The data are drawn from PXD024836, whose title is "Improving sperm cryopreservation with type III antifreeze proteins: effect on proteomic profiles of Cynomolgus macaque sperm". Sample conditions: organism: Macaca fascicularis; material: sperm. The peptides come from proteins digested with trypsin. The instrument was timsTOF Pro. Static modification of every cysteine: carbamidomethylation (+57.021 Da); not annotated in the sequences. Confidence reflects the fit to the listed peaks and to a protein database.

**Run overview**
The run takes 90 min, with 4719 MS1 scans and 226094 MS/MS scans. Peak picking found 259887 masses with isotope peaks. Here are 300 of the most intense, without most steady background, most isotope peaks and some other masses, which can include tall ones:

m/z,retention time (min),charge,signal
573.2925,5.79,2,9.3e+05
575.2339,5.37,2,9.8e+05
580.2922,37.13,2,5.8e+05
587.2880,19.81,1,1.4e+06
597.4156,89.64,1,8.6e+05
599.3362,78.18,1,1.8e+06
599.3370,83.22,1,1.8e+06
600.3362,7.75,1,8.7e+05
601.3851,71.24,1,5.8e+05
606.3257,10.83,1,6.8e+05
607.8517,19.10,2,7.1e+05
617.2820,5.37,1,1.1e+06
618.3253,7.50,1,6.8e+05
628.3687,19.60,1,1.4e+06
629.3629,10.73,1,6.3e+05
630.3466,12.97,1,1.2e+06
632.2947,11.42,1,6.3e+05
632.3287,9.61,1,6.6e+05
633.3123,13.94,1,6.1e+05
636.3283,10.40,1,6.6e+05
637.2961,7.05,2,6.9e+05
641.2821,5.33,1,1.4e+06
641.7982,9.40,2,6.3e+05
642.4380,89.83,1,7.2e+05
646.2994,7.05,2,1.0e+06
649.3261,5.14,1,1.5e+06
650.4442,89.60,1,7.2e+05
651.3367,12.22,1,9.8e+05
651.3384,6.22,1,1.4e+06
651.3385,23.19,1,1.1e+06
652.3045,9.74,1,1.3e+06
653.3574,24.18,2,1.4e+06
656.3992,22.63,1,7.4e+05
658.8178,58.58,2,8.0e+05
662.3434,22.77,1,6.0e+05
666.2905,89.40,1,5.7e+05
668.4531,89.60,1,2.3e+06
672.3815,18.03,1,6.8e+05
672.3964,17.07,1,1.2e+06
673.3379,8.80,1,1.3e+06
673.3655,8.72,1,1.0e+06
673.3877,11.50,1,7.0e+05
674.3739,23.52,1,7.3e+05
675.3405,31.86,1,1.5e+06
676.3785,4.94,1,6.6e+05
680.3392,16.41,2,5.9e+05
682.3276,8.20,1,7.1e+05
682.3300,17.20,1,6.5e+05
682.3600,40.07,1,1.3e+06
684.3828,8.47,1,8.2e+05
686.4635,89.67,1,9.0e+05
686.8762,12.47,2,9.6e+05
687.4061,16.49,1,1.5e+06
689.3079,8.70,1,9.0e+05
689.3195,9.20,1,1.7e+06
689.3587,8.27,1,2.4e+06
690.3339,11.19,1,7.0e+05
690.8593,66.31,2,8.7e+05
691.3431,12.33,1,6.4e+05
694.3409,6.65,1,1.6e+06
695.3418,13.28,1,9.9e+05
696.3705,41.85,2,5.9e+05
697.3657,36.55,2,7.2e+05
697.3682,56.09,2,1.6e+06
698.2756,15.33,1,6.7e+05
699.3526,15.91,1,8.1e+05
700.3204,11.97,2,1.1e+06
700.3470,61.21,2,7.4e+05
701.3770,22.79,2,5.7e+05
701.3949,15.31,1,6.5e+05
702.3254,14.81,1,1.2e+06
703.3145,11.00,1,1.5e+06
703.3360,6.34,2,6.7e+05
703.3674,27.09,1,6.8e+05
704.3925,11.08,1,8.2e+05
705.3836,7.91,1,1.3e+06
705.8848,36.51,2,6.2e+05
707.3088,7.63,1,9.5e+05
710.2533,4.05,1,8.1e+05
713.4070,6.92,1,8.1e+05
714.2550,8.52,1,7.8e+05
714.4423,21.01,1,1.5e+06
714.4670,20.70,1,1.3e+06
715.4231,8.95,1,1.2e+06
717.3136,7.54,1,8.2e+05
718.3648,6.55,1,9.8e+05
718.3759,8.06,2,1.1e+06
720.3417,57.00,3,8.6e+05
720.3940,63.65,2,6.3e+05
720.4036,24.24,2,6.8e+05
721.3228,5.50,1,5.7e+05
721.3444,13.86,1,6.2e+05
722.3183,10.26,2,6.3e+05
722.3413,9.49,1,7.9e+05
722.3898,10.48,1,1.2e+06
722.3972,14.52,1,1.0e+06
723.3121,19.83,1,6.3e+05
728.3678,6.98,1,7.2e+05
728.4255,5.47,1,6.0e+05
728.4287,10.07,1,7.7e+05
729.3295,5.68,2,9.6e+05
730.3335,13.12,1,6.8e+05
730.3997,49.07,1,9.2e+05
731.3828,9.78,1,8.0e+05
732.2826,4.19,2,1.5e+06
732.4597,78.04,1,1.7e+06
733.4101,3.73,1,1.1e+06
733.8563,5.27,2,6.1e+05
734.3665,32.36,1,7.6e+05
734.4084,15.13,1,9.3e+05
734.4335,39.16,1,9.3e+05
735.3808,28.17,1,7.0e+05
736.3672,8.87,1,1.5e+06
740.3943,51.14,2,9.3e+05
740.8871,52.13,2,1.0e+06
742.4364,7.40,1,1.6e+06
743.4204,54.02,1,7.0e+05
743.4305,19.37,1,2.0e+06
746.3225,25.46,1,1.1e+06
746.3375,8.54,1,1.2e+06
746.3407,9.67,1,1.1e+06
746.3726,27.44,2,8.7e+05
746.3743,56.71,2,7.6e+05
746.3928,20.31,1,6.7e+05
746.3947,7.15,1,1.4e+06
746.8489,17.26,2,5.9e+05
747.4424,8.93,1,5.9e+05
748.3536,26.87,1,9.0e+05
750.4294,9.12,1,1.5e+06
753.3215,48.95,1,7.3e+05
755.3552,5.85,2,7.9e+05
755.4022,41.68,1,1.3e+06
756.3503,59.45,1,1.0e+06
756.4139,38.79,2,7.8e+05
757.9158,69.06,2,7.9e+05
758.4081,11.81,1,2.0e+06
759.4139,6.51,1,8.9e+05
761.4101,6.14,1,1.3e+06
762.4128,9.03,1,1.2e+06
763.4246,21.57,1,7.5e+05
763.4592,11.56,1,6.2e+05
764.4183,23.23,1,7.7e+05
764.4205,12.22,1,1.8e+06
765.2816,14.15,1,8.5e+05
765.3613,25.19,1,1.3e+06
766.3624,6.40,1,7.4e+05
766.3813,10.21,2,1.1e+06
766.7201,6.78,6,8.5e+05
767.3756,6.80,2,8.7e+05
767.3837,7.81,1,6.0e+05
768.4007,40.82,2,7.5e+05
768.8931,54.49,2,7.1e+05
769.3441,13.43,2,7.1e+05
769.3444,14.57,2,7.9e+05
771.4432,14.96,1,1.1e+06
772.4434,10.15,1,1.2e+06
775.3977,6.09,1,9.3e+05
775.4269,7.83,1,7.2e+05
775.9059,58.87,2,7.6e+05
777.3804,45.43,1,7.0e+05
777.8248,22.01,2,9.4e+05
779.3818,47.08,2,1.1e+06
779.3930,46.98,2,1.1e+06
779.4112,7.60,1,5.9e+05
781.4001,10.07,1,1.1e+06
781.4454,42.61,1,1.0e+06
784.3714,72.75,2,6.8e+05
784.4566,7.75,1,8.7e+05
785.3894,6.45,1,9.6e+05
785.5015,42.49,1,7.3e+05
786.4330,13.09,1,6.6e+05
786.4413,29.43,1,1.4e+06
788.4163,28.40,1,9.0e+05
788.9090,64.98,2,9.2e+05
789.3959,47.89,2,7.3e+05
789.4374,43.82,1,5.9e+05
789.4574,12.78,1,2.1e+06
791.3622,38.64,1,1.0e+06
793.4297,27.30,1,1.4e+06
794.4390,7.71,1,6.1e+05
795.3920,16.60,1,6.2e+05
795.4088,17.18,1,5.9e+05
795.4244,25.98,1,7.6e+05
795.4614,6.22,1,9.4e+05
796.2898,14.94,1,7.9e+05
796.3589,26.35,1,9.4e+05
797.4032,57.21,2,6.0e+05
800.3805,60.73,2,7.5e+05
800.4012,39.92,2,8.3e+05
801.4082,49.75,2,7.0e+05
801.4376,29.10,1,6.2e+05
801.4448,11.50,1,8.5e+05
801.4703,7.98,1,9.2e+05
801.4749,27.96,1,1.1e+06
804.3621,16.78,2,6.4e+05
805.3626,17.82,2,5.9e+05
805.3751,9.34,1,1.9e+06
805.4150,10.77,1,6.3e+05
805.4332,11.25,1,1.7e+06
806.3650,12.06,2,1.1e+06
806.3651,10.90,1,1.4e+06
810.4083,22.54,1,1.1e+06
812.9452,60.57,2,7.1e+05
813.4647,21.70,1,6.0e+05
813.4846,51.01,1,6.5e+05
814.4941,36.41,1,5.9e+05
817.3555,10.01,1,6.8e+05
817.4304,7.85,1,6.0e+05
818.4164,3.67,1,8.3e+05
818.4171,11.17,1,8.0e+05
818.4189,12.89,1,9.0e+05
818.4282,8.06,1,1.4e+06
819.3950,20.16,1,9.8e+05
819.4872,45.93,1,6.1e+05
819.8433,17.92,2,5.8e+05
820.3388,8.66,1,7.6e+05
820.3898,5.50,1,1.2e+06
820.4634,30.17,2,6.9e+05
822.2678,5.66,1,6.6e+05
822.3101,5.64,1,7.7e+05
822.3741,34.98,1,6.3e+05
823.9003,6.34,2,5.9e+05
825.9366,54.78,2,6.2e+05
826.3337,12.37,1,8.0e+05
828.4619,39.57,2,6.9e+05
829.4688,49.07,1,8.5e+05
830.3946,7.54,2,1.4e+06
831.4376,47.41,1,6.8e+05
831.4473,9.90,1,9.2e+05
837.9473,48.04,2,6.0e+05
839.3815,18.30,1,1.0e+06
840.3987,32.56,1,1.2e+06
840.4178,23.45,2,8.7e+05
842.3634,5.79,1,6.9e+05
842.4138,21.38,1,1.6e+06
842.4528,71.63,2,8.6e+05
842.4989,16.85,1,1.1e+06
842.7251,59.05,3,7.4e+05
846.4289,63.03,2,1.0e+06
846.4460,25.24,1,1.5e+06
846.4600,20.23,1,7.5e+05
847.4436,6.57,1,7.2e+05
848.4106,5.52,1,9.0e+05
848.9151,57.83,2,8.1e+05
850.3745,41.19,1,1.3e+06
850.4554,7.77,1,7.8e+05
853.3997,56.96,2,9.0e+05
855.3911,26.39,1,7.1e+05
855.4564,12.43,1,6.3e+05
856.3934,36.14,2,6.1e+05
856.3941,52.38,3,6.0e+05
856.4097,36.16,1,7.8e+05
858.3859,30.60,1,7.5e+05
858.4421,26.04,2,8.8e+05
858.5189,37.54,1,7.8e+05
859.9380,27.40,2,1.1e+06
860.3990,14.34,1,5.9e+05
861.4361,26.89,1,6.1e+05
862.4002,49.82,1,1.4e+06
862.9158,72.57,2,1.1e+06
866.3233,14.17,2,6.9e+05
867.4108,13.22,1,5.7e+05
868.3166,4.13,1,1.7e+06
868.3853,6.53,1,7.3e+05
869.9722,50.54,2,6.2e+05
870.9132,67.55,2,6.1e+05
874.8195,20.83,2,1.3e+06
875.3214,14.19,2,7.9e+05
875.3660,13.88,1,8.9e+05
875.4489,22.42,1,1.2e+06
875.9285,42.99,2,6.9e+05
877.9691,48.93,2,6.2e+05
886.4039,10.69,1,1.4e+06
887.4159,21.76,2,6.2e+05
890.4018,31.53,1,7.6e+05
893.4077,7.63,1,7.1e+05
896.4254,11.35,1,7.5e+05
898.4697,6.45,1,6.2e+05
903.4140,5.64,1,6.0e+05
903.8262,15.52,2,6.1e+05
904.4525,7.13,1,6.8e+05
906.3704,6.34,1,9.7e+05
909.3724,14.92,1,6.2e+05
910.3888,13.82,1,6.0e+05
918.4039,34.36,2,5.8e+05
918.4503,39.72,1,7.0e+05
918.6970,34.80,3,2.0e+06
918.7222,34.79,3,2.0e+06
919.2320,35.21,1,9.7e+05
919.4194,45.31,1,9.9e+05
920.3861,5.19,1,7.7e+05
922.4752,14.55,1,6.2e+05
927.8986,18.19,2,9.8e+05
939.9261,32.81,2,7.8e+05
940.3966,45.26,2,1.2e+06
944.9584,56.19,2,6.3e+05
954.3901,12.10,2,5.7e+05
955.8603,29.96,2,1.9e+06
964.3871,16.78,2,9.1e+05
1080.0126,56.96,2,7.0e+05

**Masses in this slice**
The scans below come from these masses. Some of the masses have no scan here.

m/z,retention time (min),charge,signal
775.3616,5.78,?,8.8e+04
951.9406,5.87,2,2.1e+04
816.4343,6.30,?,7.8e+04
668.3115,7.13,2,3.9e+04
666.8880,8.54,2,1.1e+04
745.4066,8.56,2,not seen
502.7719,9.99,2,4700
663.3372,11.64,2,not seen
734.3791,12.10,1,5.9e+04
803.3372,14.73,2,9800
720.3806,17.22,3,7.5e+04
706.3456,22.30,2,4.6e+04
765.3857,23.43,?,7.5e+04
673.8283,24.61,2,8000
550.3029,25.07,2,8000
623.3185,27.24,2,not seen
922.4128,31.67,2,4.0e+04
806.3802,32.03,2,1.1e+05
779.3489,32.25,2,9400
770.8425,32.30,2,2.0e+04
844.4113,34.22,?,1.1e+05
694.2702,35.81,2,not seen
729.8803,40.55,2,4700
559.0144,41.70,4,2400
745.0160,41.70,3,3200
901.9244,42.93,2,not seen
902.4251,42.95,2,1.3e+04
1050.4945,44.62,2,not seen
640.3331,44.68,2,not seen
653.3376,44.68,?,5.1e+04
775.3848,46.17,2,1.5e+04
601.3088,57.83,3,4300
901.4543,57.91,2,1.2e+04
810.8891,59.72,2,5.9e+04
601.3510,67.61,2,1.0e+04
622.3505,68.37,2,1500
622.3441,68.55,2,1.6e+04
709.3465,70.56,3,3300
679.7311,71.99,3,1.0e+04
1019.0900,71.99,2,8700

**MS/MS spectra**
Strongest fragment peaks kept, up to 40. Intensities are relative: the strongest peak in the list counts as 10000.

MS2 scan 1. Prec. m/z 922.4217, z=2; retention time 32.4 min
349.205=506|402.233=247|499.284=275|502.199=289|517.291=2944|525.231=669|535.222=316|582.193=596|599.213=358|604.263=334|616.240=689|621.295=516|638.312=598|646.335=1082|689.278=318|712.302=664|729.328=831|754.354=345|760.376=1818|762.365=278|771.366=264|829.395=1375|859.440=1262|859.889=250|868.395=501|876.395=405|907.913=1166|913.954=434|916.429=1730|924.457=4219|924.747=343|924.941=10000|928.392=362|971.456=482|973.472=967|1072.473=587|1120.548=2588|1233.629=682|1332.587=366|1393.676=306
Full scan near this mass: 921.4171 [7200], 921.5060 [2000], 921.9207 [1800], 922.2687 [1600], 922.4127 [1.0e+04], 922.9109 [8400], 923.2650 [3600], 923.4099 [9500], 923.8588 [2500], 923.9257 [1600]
Proposed peptide: GEPQNYLAHTWVADDK (prob. 0.60)
Annotated peaks:
689.278 b6
829.395 y14^2
971.456 y8

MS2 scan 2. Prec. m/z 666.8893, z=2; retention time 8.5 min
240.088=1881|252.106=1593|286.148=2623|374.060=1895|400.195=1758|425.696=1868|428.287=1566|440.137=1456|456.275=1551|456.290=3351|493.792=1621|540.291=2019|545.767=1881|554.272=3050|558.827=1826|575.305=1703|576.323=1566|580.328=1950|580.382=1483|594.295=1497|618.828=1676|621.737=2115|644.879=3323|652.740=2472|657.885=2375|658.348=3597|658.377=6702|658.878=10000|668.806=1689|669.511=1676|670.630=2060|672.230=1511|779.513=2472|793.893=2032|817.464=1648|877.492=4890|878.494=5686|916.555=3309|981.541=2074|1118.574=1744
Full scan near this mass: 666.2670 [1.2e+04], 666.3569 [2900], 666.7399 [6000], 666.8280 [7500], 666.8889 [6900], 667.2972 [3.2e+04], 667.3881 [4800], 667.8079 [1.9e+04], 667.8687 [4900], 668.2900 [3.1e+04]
Proposed peptide: TVVRPILHNQR (prob. 0.50)
Annotated peaks:
286.148 y2-17
400.195 y3-17
456.290 b4
554.272 y4
657.885 parent-18^2
658.377 parent-17^2
658.878 parent-17^2 M+1
779.513 b7
877.492 y7
916.555 b8

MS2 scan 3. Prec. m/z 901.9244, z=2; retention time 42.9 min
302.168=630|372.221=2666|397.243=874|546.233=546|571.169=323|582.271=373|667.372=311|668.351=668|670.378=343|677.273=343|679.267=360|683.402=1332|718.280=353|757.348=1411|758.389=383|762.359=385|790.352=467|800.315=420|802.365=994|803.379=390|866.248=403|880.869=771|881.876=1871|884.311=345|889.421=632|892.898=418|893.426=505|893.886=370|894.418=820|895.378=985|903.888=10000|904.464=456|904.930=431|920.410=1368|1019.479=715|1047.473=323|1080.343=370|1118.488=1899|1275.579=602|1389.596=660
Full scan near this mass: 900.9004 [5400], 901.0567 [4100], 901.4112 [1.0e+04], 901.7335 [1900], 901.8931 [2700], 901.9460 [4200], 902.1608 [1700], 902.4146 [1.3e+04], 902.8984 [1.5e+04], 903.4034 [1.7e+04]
Proposed peptide: SLTINGVADEDALAEER (prob. 0.90)
Annotated peaks:
302.168 b3
397.243 b4-18
667.372 b7-18
668.351 b7-17
803.379 y7
893.426 parent-17^2
1047.473 y9
1118.488 y10

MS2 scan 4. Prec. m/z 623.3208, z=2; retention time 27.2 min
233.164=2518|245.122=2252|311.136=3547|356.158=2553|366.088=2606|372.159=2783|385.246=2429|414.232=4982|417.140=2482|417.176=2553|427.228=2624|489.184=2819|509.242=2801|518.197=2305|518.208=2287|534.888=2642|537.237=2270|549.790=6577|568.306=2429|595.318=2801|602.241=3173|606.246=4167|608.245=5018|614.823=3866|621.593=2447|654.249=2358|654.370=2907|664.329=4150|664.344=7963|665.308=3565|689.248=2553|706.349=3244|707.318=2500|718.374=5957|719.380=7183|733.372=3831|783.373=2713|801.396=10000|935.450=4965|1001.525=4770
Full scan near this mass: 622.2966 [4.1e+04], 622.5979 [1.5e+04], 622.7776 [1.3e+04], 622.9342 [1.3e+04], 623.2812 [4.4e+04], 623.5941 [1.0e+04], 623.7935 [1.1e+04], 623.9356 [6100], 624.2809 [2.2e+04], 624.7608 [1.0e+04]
Proposed peptide: FPTVHTETVSK (prob. 0.75)
Annotated peaks:
427.228 b4-18
549.790 y10^2
614.823 parent-17^2
664.344 y6
801.396 y7
1001.525 y9

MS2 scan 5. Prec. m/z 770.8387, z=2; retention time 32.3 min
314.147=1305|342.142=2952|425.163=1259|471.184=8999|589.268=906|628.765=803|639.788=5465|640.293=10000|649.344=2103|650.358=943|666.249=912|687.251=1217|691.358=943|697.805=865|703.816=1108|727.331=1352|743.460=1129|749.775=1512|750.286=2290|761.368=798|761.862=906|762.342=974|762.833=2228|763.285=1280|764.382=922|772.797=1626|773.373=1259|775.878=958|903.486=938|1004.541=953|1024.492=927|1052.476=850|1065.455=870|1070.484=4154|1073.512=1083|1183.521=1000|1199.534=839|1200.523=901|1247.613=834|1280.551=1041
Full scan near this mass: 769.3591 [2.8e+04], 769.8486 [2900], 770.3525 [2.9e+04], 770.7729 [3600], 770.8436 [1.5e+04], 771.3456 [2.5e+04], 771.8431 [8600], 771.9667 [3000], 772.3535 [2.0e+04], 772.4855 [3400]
Proposed peptide: none found

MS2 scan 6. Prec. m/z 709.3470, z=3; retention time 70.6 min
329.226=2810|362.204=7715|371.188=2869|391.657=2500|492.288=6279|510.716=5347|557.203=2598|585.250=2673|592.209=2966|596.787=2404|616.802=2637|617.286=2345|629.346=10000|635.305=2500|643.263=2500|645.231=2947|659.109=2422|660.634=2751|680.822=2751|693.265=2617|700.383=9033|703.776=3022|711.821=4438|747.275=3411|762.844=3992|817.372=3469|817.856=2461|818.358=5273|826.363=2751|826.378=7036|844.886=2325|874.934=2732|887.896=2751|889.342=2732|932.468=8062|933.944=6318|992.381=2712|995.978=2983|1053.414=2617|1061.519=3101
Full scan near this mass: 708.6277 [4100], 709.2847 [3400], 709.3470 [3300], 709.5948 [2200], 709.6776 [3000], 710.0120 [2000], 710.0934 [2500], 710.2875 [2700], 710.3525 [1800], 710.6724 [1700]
Proposed peptide: FLTLQTETMETMAHGLFR (prob. 0.99)
Annotated peaks:
362.204 b3
492.288 y4
596.787 y10^2
629.346 y5
700.383 y6
711.821 y12^2
817.372 y14-18^2
817.856 y14-17^2
826.378 y14^2
932.468 y8
1061.519 y9

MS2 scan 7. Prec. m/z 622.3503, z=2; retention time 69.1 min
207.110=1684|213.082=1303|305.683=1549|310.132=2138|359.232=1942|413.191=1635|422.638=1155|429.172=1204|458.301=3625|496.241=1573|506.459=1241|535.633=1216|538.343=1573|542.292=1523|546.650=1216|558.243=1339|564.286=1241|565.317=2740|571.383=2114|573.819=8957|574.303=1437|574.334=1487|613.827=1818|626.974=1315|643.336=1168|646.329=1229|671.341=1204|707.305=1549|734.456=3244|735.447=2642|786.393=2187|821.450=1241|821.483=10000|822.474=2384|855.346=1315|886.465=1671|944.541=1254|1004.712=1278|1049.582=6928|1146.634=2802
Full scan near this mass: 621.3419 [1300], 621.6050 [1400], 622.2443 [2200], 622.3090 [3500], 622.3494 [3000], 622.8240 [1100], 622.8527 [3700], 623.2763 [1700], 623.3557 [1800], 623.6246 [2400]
Proposed peptide: PPDLSYIVLAR (prob. 0.99)
Annotated peaks:
213.082 internal PD
310.132 b3
359.232 y3
458.301 y4
571.383 y5
573.819 y10^2
613.827 parent-17^2
786.393 b7
821.483 y7
1049.582 y9
1146.634 y10

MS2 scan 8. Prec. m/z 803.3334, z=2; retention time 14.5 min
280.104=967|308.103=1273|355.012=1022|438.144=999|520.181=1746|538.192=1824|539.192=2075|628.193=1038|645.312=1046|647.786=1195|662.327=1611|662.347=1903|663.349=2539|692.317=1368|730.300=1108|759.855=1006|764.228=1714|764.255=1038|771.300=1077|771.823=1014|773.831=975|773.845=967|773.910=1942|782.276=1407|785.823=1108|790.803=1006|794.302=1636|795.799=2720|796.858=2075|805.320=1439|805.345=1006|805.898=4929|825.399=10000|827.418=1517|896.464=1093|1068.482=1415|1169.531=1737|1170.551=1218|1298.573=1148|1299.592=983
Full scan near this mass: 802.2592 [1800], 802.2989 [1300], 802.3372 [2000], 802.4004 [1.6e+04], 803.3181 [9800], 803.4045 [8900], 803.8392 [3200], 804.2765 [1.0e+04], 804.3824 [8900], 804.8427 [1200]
Proposed peptide: FCETNEYGGNSLSK (prob. 0.90)
Annotated peaks:
308.103 b2
520.181 b4-18
538.192 b4
645.312 y7-17
662.347 y7
764.255 b6-17
825.399 y8
1068.482 y10
1169.531 y11
1298.573 y12

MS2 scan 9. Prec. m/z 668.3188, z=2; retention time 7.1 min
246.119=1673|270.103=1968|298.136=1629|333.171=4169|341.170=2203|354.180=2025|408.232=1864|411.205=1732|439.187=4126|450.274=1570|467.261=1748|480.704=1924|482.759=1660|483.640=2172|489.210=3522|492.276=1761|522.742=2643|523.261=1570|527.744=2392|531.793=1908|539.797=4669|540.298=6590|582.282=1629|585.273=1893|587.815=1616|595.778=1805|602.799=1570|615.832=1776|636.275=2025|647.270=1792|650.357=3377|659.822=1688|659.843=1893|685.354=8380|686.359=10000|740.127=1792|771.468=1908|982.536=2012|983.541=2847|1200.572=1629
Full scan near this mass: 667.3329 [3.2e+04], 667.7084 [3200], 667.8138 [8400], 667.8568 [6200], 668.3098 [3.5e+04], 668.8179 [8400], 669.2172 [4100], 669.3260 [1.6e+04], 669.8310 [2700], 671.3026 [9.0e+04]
Proposed peptide: HCQLHVLDGEK (prob. 0.60)
Annotated peaks:
270.103 a2
333.171 y3
659.822 parent-17^2

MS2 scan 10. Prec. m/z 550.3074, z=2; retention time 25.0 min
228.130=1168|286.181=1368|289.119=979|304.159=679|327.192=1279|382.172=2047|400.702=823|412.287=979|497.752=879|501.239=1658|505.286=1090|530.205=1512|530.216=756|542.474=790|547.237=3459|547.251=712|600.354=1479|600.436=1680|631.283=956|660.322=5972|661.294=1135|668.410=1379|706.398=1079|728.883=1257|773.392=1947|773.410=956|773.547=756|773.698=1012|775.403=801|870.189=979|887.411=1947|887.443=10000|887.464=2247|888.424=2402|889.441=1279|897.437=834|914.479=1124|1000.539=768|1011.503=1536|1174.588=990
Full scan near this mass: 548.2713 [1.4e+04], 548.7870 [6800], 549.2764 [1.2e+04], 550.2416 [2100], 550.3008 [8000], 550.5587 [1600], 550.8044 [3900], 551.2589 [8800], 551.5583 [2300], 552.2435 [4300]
Proposed peptide: VINLINEER (prob. 0.99)
Annotated peaks:
304.159 y2
530.216 y4-17
547.251 y4
660.322 y5
773.410 y6
887.464 y7
1000.539 y8

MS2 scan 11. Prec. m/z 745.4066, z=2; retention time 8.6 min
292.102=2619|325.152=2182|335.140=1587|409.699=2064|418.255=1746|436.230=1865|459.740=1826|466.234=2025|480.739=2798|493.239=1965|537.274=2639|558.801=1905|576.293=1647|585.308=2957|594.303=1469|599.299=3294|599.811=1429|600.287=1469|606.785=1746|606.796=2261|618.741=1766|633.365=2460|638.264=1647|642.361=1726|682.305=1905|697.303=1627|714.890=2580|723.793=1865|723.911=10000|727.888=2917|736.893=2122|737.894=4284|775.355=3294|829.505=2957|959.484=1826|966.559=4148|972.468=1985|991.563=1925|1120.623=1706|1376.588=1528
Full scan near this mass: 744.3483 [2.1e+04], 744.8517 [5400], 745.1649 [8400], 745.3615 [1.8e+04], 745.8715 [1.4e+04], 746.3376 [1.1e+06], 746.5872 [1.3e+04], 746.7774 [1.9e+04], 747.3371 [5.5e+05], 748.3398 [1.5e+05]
Proposed peptide: SHQK[Carbamyl]HNAILASIK (prob. 0.35)
Annotated peaks:
335.140 b3-18
418.255 y4
633.365 y11^2
736.893 parent-17^2
775.355 b6
829.505 y8
959.484 b8
966.559 y9
1120.623 y10-17

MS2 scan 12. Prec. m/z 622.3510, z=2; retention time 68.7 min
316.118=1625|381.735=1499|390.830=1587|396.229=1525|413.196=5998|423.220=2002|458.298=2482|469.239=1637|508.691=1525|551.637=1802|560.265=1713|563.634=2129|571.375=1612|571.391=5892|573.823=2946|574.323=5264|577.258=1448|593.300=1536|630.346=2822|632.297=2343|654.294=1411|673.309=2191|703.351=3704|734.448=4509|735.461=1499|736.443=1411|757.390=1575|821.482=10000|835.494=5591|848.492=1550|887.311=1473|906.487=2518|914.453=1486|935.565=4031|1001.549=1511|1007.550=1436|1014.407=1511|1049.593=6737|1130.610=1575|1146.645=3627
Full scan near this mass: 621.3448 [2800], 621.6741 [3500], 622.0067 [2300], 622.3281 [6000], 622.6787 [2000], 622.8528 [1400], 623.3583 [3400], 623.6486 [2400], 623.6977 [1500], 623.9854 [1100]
Same precursor as scan 7 and at about the same time. Shared peaks include scan 7's y4, y5, y7, y9, y10 and y10^2.
Proposed peptide: PPDLSYIVLAR (prob. 0.99)
Annotated peaks:
423.220 b4
458.298 y4
571.391 y5
573.823 y10^2
673.309 b6
734.448 y6
821.482 y7
1049.593 y9
1146.645 y10

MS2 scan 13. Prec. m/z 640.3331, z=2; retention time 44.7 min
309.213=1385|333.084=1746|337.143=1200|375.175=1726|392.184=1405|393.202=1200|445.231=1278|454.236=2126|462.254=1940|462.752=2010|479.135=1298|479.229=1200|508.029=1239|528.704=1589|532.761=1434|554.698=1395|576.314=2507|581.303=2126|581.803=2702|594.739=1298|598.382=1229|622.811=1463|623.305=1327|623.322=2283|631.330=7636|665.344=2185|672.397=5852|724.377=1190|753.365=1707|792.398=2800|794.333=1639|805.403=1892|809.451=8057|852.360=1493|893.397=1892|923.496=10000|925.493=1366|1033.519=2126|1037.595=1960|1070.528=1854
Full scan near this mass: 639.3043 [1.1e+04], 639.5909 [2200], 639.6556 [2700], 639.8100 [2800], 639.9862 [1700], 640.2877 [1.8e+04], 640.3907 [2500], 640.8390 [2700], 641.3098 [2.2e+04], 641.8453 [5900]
Proposed peptide: ENLNHDAIVVR (prob. 0.65)
Annotated peaks:
462.254 y8^2
462.752 y8^2 M+1
479.229 internal NLNH
631.330 parent-18^2
672.397 y6
794.333 b7
809.451 y7
923.496 y8

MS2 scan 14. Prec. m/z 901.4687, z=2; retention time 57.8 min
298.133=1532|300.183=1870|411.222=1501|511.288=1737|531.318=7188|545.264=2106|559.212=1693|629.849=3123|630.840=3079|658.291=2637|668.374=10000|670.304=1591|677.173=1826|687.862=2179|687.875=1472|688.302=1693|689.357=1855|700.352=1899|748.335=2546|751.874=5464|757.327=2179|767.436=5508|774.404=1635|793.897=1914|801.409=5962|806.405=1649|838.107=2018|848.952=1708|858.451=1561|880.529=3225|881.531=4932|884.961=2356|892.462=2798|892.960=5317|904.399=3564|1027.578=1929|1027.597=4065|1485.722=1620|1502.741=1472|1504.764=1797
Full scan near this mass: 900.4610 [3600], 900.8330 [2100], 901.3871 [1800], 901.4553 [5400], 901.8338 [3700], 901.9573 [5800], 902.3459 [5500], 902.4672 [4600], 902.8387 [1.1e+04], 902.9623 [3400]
Proposed peptide: SLVEDSGSFLVHTLAAR (prob. 0.99)
Annotated peaks:
300.183 b3
411.222 b4-18
531.318 y5
629.849 y12^2
668.374 y6
670.304 b7-18
688.302 b7
751.874 y14^2
757.327 b8-18
767.436 y7
801.409 y15^2
848.952 y16-18^2
880.529 y8
892.462 parent-18^2
892.960 parent-17^2
904.399 b9-18
1027.597 y9
1485.722 y14-17
1502.741 y14

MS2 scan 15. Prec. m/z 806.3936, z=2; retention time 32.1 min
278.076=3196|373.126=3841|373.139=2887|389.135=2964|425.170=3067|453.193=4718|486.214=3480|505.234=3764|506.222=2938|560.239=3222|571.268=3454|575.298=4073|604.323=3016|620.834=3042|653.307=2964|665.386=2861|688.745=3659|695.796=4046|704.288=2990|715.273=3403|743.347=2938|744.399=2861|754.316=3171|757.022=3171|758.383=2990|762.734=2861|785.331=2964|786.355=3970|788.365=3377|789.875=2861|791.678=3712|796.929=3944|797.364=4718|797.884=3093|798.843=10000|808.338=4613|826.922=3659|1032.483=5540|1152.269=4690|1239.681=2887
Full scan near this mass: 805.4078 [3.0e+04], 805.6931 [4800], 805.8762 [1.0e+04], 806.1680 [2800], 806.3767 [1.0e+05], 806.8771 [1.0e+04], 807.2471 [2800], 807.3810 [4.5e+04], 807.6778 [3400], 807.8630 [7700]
Proposed peptide: NEEIKEFAAGYNVK (prob. 0.30)
Annotated peaks:
373.139 b3
486.214 b4
743.347 b6
797.884 parent-17^2
1032.483 b9
1239.681 y11

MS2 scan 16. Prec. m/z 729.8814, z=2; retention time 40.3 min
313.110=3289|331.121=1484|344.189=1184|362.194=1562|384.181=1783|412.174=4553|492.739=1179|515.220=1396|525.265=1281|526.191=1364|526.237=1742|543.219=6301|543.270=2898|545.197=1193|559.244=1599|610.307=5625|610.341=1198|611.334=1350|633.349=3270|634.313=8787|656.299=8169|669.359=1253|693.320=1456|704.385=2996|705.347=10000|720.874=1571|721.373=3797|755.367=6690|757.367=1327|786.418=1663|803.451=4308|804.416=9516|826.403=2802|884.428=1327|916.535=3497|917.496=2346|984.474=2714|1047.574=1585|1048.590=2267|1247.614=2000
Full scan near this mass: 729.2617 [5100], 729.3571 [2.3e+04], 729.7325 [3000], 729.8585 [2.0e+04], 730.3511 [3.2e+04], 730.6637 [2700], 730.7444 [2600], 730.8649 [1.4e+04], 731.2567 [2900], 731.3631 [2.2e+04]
Proposed peptide: QS[Dehydrated]DVMIVAGTLTNK (prob. 0.40); or QSD[Dehydrated]VMIVAGTLTNK (prob. 0.40)
These differ only in where the modification sits.
Annotated peaks for the leading candidate:
313.110 b3
344.189 y3-18
384.181 a4
412.174 b4
515.220 a5
526.191 b5-17
543.219 b5
633.349 y6
656.299 b6
704.385 y7
720.874 parent-18^2
755.367 b7
803.451 y8
826.403 b8
916.535 y9
984.474 b10
1047.574 y10

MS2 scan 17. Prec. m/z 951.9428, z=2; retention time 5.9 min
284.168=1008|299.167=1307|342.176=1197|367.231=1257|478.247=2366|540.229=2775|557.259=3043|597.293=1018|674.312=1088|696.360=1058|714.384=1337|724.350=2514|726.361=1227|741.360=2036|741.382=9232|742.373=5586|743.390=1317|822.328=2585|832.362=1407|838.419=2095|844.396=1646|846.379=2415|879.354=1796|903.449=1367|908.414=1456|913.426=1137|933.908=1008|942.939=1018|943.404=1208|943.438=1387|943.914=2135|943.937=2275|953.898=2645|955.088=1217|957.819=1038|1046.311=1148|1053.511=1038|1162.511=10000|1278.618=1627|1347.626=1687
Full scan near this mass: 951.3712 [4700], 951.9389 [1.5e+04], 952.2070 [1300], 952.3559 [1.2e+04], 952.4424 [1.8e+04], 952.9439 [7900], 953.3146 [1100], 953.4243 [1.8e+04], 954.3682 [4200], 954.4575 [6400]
Proposed peptide: SQNQVAIPSQDQEHGHK (prob. 0.90)
Annotated peaks:
284.168 y2
299.167 internal QVA
342.176 internal NQV
478.247 y4
540.229 b5-17
557.259 b5
724.350 b7-17
741.382 b7
832.362 y7-18
838.419 b8
844.396 y15^2
908.414 y16^2
942.939 parent-18^2
943.438 parent-17^2
943.937 parent-17^2 M+1
1053.511 b10
1162.511 y10

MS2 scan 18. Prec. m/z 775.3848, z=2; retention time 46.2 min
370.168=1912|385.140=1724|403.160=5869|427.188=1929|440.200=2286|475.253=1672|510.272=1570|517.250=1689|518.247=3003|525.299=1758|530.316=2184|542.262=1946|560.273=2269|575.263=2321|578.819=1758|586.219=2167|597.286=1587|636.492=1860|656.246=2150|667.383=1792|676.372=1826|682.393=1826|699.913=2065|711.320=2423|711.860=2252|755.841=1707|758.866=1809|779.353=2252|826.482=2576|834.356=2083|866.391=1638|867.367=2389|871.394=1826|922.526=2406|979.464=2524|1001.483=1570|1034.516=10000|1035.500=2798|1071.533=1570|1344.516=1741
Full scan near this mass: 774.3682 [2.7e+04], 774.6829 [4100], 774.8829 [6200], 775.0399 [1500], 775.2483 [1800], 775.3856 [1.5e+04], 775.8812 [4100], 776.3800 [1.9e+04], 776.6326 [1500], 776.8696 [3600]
Proposed peptide: LQSELLSSGLEDMK (prob. 0.60)
Annotated peaks:
779.353 y7
866.391 y8
979.464 y9

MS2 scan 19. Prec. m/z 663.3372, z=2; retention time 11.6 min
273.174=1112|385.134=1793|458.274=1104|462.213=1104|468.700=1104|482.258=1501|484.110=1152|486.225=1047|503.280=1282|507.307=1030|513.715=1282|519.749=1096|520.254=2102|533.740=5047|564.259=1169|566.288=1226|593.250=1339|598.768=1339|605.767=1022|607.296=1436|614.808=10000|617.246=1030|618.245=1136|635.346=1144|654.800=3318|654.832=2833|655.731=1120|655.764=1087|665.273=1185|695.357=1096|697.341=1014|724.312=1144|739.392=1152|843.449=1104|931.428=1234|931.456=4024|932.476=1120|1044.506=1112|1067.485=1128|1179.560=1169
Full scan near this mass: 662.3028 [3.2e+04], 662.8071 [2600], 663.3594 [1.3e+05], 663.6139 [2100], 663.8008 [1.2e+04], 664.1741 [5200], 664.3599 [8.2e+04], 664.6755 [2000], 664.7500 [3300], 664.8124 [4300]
Proposed peptide: PPSISHFGENIK (prob. 0.98)
Annotated peaks:
482.258 b5
503.280 y4
533.740 b10^2
566.288 y10^2
614.808 y11^2
654.832 parent-17^2
931.456 y8
1179.560 b11

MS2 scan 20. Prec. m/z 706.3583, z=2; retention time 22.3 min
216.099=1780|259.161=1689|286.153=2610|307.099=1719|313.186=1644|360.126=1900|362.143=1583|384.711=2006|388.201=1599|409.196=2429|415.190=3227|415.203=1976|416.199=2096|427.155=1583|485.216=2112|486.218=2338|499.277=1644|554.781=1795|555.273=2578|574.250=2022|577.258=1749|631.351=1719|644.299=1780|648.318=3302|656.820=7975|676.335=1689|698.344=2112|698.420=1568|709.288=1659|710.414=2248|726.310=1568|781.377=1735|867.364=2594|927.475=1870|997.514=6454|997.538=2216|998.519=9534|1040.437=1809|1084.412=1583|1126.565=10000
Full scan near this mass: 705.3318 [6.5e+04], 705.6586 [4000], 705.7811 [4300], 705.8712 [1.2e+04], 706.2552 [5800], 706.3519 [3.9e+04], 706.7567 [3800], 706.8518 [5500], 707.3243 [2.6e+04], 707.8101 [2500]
Proposed peptide: VWEAGTHEELLK (prob. 0.90)
Annotated peaks:
286.153 b2
384.711 y6^2
415.203 b3
499.277 y9^2
554.781 y10-18^2
555.273 y10-17^2
631.351 y5
644.299 b6
648.318 y11-17^2
656.820 y11^2
781.377 b7
997.538 y9
1126.565 y10

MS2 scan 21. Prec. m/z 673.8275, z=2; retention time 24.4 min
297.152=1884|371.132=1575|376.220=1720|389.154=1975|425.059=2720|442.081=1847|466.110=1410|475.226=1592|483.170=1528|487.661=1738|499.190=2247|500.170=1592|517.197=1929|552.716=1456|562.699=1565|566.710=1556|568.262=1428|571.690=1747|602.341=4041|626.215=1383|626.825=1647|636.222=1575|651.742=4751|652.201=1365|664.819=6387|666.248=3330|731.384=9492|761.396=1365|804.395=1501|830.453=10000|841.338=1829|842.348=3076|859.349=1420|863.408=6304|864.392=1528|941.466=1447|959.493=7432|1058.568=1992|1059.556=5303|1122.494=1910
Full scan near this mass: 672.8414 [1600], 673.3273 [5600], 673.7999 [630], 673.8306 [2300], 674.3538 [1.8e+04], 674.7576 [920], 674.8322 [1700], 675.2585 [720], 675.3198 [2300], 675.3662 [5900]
Proposed peptide: QCVEVENIVEK (prob. 0.99)
Annotated peaks:
371.132 b3-17
499.190 b4-18
500.170 b4-17
517.197 b4
602.341 y5
664.819 parent-18^2
731.384 y6
830.453 y7
841.338 b7-18
859.349 b7
959.493 y8
1058.568 y9

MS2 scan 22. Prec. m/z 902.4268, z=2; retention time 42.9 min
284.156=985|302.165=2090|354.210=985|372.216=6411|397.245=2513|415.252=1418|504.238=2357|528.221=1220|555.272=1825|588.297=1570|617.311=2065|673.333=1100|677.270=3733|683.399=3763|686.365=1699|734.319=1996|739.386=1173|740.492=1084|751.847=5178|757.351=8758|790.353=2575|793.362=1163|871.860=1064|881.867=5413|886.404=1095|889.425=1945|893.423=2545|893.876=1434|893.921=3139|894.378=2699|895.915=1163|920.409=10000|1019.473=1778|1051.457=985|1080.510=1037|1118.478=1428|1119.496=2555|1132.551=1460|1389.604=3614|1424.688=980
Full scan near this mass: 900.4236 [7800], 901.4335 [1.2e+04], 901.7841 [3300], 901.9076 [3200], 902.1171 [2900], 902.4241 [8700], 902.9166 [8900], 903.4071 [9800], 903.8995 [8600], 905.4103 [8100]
Proposed peptide: SLTIN[Deamidated]GVADEDALAEER (prob. 0.65)
Annotated peaks:
284.156 b3-18
302.165 b3
397.245 b4-18
415.252 b4
504.238 y4
686.365 b7
739.386 b8-18
751.847 y14^2
793.362 y15-18^2
893.423 parent-18^2
893.921 parent-17^2
1118.478 y10
1389.604 y13

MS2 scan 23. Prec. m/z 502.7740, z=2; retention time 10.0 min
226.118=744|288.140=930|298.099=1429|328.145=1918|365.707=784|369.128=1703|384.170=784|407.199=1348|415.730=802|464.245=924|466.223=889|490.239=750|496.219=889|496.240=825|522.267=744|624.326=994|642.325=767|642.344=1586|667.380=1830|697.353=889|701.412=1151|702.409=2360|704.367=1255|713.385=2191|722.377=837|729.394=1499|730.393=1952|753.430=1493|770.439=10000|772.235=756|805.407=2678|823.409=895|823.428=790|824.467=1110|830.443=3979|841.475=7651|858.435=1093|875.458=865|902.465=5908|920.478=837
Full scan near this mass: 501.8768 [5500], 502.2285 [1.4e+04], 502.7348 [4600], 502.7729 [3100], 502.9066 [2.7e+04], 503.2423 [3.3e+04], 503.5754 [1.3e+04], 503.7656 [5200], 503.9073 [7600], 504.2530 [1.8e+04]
Proposed peptide: YALRPQEK (prob. 0.95)
Annotated peaks:
701.412 a6
729.394 b6
753.430 y6-17
770.439 y6
824.467 y7-17
841.475 y7
858.435 b7

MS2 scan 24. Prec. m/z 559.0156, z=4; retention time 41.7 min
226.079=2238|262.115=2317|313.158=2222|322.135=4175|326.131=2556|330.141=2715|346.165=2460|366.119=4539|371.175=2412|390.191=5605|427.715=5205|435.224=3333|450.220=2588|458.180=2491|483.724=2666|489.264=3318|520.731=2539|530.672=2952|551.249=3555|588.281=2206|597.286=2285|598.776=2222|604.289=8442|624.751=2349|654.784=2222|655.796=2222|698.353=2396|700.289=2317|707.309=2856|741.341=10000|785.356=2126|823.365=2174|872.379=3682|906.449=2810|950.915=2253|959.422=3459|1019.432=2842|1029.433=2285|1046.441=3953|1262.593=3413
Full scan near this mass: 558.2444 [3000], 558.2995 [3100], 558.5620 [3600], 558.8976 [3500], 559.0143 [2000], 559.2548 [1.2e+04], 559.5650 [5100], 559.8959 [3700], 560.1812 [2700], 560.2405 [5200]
Proposed peptide: VAYSLNGHEFNFIHDVNEK (prob. 0.90)
Annotated peaks:
322.135 internal AYS
371.175 y6^2
390.191 y3
427.715 y7^2
458.180 internal DVNE
489.264 y4
551.249 b10-17^2
604.289 y5
741.341 y6
1262.593 y10

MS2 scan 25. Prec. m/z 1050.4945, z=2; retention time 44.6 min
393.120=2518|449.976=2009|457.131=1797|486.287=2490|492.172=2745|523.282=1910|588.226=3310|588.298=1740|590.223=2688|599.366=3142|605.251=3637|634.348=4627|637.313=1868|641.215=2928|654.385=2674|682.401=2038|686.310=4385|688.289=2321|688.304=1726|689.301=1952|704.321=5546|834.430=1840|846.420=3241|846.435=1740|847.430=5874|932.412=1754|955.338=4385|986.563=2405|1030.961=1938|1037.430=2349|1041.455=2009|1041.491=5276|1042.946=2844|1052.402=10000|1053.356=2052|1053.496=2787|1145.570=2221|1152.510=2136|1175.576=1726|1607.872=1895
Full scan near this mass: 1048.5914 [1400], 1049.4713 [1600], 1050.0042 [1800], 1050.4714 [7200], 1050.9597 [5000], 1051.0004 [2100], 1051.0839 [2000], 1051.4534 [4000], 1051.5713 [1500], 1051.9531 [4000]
Proposed peptide: QM[Oxidation]SEIVGYDLTPDSGTTLR with an M+1 precursor (prob. 0.80)
Annotated peaks:
492.172 b4
588.226 b5-17
588.298 y11^2
605.251 b5
634.348 y6
686.310 b6-18
704.321 b6
846.435 y8
1041.491 parent-17^2
1152.510 b10
1175.576 y11

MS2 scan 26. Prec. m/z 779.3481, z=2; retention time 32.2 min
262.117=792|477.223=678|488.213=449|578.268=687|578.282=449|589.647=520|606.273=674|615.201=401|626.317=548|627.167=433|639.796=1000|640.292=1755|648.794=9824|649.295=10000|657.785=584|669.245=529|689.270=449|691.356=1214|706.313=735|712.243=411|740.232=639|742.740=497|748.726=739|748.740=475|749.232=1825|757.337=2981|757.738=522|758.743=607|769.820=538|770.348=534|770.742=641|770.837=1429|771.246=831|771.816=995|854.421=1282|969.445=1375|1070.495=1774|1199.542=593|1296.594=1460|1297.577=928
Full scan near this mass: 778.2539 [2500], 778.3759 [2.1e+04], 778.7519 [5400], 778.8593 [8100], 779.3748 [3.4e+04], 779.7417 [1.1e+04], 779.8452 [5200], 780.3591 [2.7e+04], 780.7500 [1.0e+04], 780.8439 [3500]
Proposed peptide: FNPETDYLTGTDGK (prob. 0.99)
Annotated peaks:
262.117 b2
477.223 y5
488.213 b4
578.282 y6
639.796 y12-18^2
640.292 y12-17^2
648.794 y12^2
649.295 y12^2 M+1
691.356 y7
770.348 parent-18^2
770.837 parent-17^2
854.421 y8
969.445 y9
1070.495 y10
1199.542 y11
1296.594 y12

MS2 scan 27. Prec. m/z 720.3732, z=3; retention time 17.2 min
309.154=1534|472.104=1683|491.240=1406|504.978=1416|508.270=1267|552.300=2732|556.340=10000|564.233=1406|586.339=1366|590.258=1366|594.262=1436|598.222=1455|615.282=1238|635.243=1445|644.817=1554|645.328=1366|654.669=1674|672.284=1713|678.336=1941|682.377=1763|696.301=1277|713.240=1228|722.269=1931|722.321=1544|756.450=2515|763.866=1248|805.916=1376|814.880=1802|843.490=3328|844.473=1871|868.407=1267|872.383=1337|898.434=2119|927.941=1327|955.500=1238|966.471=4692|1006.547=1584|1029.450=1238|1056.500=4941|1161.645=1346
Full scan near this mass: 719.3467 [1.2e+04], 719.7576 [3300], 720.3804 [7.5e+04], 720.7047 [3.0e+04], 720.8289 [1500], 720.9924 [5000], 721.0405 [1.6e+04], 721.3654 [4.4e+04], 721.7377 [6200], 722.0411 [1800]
Proposed peptide: KVPVEESETGPYSSIPSKPK (prob. 0.90)
Annotated peaks:
491.240 b9-18^2
552.300 y10^2
556.340 y5
682.377 b6
756.450 y7
843.490 y8
868.407 y16^2
898.434 b8
966.471 y18^2
1006.547 y9
1056.500 b10

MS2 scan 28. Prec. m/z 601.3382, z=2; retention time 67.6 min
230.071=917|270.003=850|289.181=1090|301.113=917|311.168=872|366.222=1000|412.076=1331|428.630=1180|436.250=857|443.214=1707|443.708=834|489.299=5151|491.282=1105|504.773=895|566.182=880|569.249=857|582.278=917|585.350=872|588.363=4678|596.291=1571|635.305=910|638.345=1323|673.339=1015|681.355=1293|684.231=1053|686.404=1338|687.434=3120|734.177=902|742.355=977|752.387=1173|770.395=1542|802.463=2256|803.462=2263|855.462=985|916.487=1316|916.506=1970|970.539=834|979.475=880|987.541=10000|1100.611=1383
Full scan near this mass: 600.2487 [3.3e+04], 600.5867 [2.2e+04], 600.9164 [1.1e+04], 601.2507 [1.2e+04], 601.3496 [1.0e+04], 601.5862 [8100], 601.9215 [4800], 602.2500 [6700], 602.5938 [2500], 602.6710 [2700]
Proposed peptide: TIANDVVSLAAK (prob. 0.99)
Annotated peaks:
289.181 y3
301.113 internal AND
489.299 y5
588.363 y6
596.291 b6-18
687.434 y7
802.463 y8
803.462 y8 M+1
916.506 y9
987.541 y10
1100.611 y11

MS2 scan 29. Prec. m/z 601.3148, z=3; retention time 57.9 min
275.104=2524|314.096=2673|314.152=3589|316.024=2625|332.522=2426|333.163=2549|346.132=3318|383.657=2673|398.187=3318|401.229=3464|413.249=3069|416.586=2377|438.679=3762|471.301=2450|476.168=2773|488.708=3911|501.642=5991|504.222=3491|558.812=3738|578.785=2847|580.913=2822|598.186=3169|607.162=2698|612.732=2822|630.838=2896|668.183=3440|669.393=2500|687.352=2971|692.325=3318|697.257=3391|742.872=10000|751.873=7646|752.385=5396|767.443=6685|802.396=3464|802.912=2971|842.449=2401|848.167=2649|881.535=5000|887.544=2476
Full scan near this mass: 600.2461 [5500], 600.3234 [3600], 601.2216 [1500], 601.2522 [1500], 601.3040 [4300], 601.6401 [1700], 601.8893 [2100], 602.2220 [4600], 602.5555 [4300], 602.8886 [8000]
Proposed peptide: SLVEDSGSFLVHTLAAR (prob. 0.60)
Annotated peaks:
413.249 y4-17
687.352 y13^2
742.872 y14-18^2
751.873 y14^2
767.443 y7

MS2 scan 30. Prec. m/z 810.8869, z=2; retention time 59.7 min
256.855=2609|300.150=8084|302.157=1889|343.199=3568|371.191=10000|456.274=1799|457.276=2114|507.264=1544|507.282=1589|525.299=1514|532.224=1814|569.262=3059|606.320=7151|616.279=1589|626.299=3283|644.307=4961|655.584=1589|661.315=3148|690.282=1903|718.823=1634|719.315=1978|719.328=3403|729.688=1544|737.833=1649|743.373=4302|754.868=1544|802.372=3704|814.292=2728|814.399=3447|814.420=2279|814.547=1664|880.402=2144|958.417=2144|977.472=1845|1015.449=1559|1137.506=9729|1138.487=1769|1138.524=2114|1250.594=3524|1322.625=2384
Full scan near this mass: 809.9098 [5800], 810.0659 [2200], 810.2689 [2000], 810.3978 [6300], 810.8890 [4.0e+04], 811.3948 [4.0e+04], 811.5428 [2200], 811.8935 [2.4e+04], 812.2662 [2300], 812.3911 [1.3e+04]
Proposed peptide: LADALCYAHTFNPK (prob. 0.99)
Annotated peaks:
300.150 b3
371.191 b4
569.262 y9^2
606.320 y5
626.299 b6-18
644.307 b6
661.315 y11^2
718.823 y12^2
737.833 b13^2
743.373 y6
802.372 parent-17^2
814.420 y7
977.472 y8
1015.449 b9
1137.506 y9
1250.594 y10

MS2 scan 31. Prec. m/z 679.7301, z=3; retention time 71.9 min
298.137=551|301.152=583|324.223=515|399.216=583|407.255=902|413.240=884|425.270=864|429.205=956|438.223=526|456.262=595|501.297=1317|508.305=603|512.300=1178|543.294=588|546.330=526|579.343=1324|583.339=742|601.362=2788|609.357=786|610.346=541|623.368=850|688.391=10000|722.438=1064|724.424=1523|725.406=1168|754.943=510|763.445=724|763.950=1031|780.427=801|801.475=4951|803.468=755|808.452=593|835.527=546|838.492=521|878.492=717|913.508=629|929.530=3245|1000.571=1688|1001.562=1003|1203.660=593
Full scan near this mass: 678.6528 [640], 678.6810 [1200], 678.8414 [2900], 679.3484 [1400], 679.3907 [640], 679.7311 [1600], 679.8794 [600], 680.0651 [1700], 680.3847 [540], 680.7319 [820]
Proposed peptide: VLVAEPLLTTAQISGGNLLK (prob. 0.90)
Annotated peaks:
298.137 internal AEP
324.223 internal PLL
425.270 internal PLLT
456.262 y9-18^2
512.300 b5
601.362 y6
609.357 b6
688.391 y7
722.438 b7
763.445 y15^2
763.950 y15^2 M+1
801.475 y8
835.527 b8
929.530 y9
1000.571 y10

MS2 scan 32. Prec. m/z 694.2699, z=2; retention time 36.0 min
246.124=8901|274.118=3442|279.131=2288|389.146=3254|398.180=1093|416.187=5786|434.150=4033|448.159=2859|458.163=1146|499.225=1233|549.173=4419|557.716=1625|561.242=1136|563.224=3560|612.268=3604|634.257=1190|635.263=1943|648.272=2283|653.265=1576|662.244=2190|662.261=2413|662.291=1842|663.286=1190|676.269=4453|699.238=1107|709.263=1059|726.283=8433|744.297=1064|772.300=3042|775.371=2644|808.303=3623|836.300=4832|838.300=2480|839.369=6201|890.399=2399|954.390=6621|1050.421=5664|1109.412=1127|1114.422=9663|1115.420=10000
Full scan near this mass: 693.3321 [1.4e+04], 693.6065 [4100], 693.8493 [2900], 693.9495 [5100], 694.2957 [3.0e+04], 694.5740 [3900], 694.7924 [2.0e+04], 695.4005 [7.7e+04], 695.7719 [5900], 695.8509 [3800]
Proposed peptide: CLCDLYM[Oxidation]HPY (prob. 0.99)
Annotated peaks:
246.124 a2
274.118 b2
279.131 y2
389.146 internal LCD
398.180 y3-18
416.187 y3
434.150 b3
448.159 internal YM[Oxidation]H
499.225 y4-64
549.173 b4
557.716 y8^2
561.242 internal LYM[Oxidation]H
563.224 y4
662.261 b5
662.291 y5-64
726.283 y5
775.371 y6-64
839.369 y6
890.399 y7-64
954.390 y7
1050.421 y8-64
1109.412 b8
1114.422 y8
1115.420 y8 M+1

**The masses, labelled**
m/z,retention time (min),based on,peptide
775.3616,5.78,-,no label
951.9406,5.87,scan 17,SQNQVAIPSQDQEHGHK
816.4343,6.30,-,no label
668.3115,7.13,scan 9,HCQLHVLDGEK (uncertain)
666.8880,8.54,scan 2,TVVRPILHNQR (uncertain)
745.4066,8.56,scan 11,SHQK[Carbamyl]HNAILASIK (only a guess)
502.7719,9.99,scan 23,YALRPQEK
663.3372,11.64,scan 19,PPSISHFGENIK
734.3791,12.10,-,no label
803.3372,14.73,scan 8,FCETNEYGGNSLSK
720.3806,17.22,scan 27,KVPVEESETGPYSSIPSKPK
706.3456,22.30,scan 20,VWEAGTHEELLK
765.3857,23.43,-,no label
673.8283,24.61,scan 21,QCVEVENIVEK
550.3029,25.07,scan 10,VINLINEER
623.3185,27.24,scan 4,FPTVHTETVSK (uncertain)
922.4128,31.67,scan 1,GEPQNYLAHTWVADDK (uncertain)
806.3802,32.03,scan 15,NEEIKEFAAGYNVK (only a guess)
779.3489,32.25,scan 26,FNPETDYLTGTDGK
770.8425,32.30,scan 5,no label
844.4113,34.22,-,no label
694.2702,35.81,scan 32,CLCDLYM[Oxidation]HPY
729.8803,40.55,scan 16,QS[Dehydrated]DVMIVAGTLTNK (only a guess)
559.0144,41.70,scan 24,VAYSLNGHEFNFIHDVNEK
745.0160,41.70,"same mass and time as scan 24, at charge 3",VAYSLNGHEFNFIHDVNEK
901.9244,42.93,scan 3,SLTINGVADEDALAEER
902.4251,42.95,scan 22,SLTIN[Deamidated]GVADEDALAEER (uncertain)
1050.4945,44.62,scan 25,QM[Oxidation]SEIVGYDLTPDSGTTLR with an M+1 precursor (uncertain)
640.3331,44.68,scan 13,ENLNHDAIVVR (uncertain)
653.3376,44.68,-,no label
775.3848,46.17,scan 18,LQSELLSSGLEDMK (uncertain)
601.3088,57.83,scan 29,SLVEDSGSFLVHTLAAR (uncertain)
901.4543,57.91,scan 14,SLVEDSGSFLVHTLAAR
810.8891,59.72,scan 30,LADALCYAHTFNPK
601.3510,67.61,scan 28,TIANDVVSLAAK
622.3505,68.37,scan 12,PPDLSYIVLAR
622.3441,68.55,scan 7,PPDLSYIVLAR
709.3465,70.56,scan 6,FLTLQTETMETMAHGLFR
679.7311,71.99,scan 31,VLVAEPLLTTAQISGGNLLK
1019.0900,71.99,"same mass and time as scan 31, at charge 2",VLVAEPLLTTAQISGGNLLK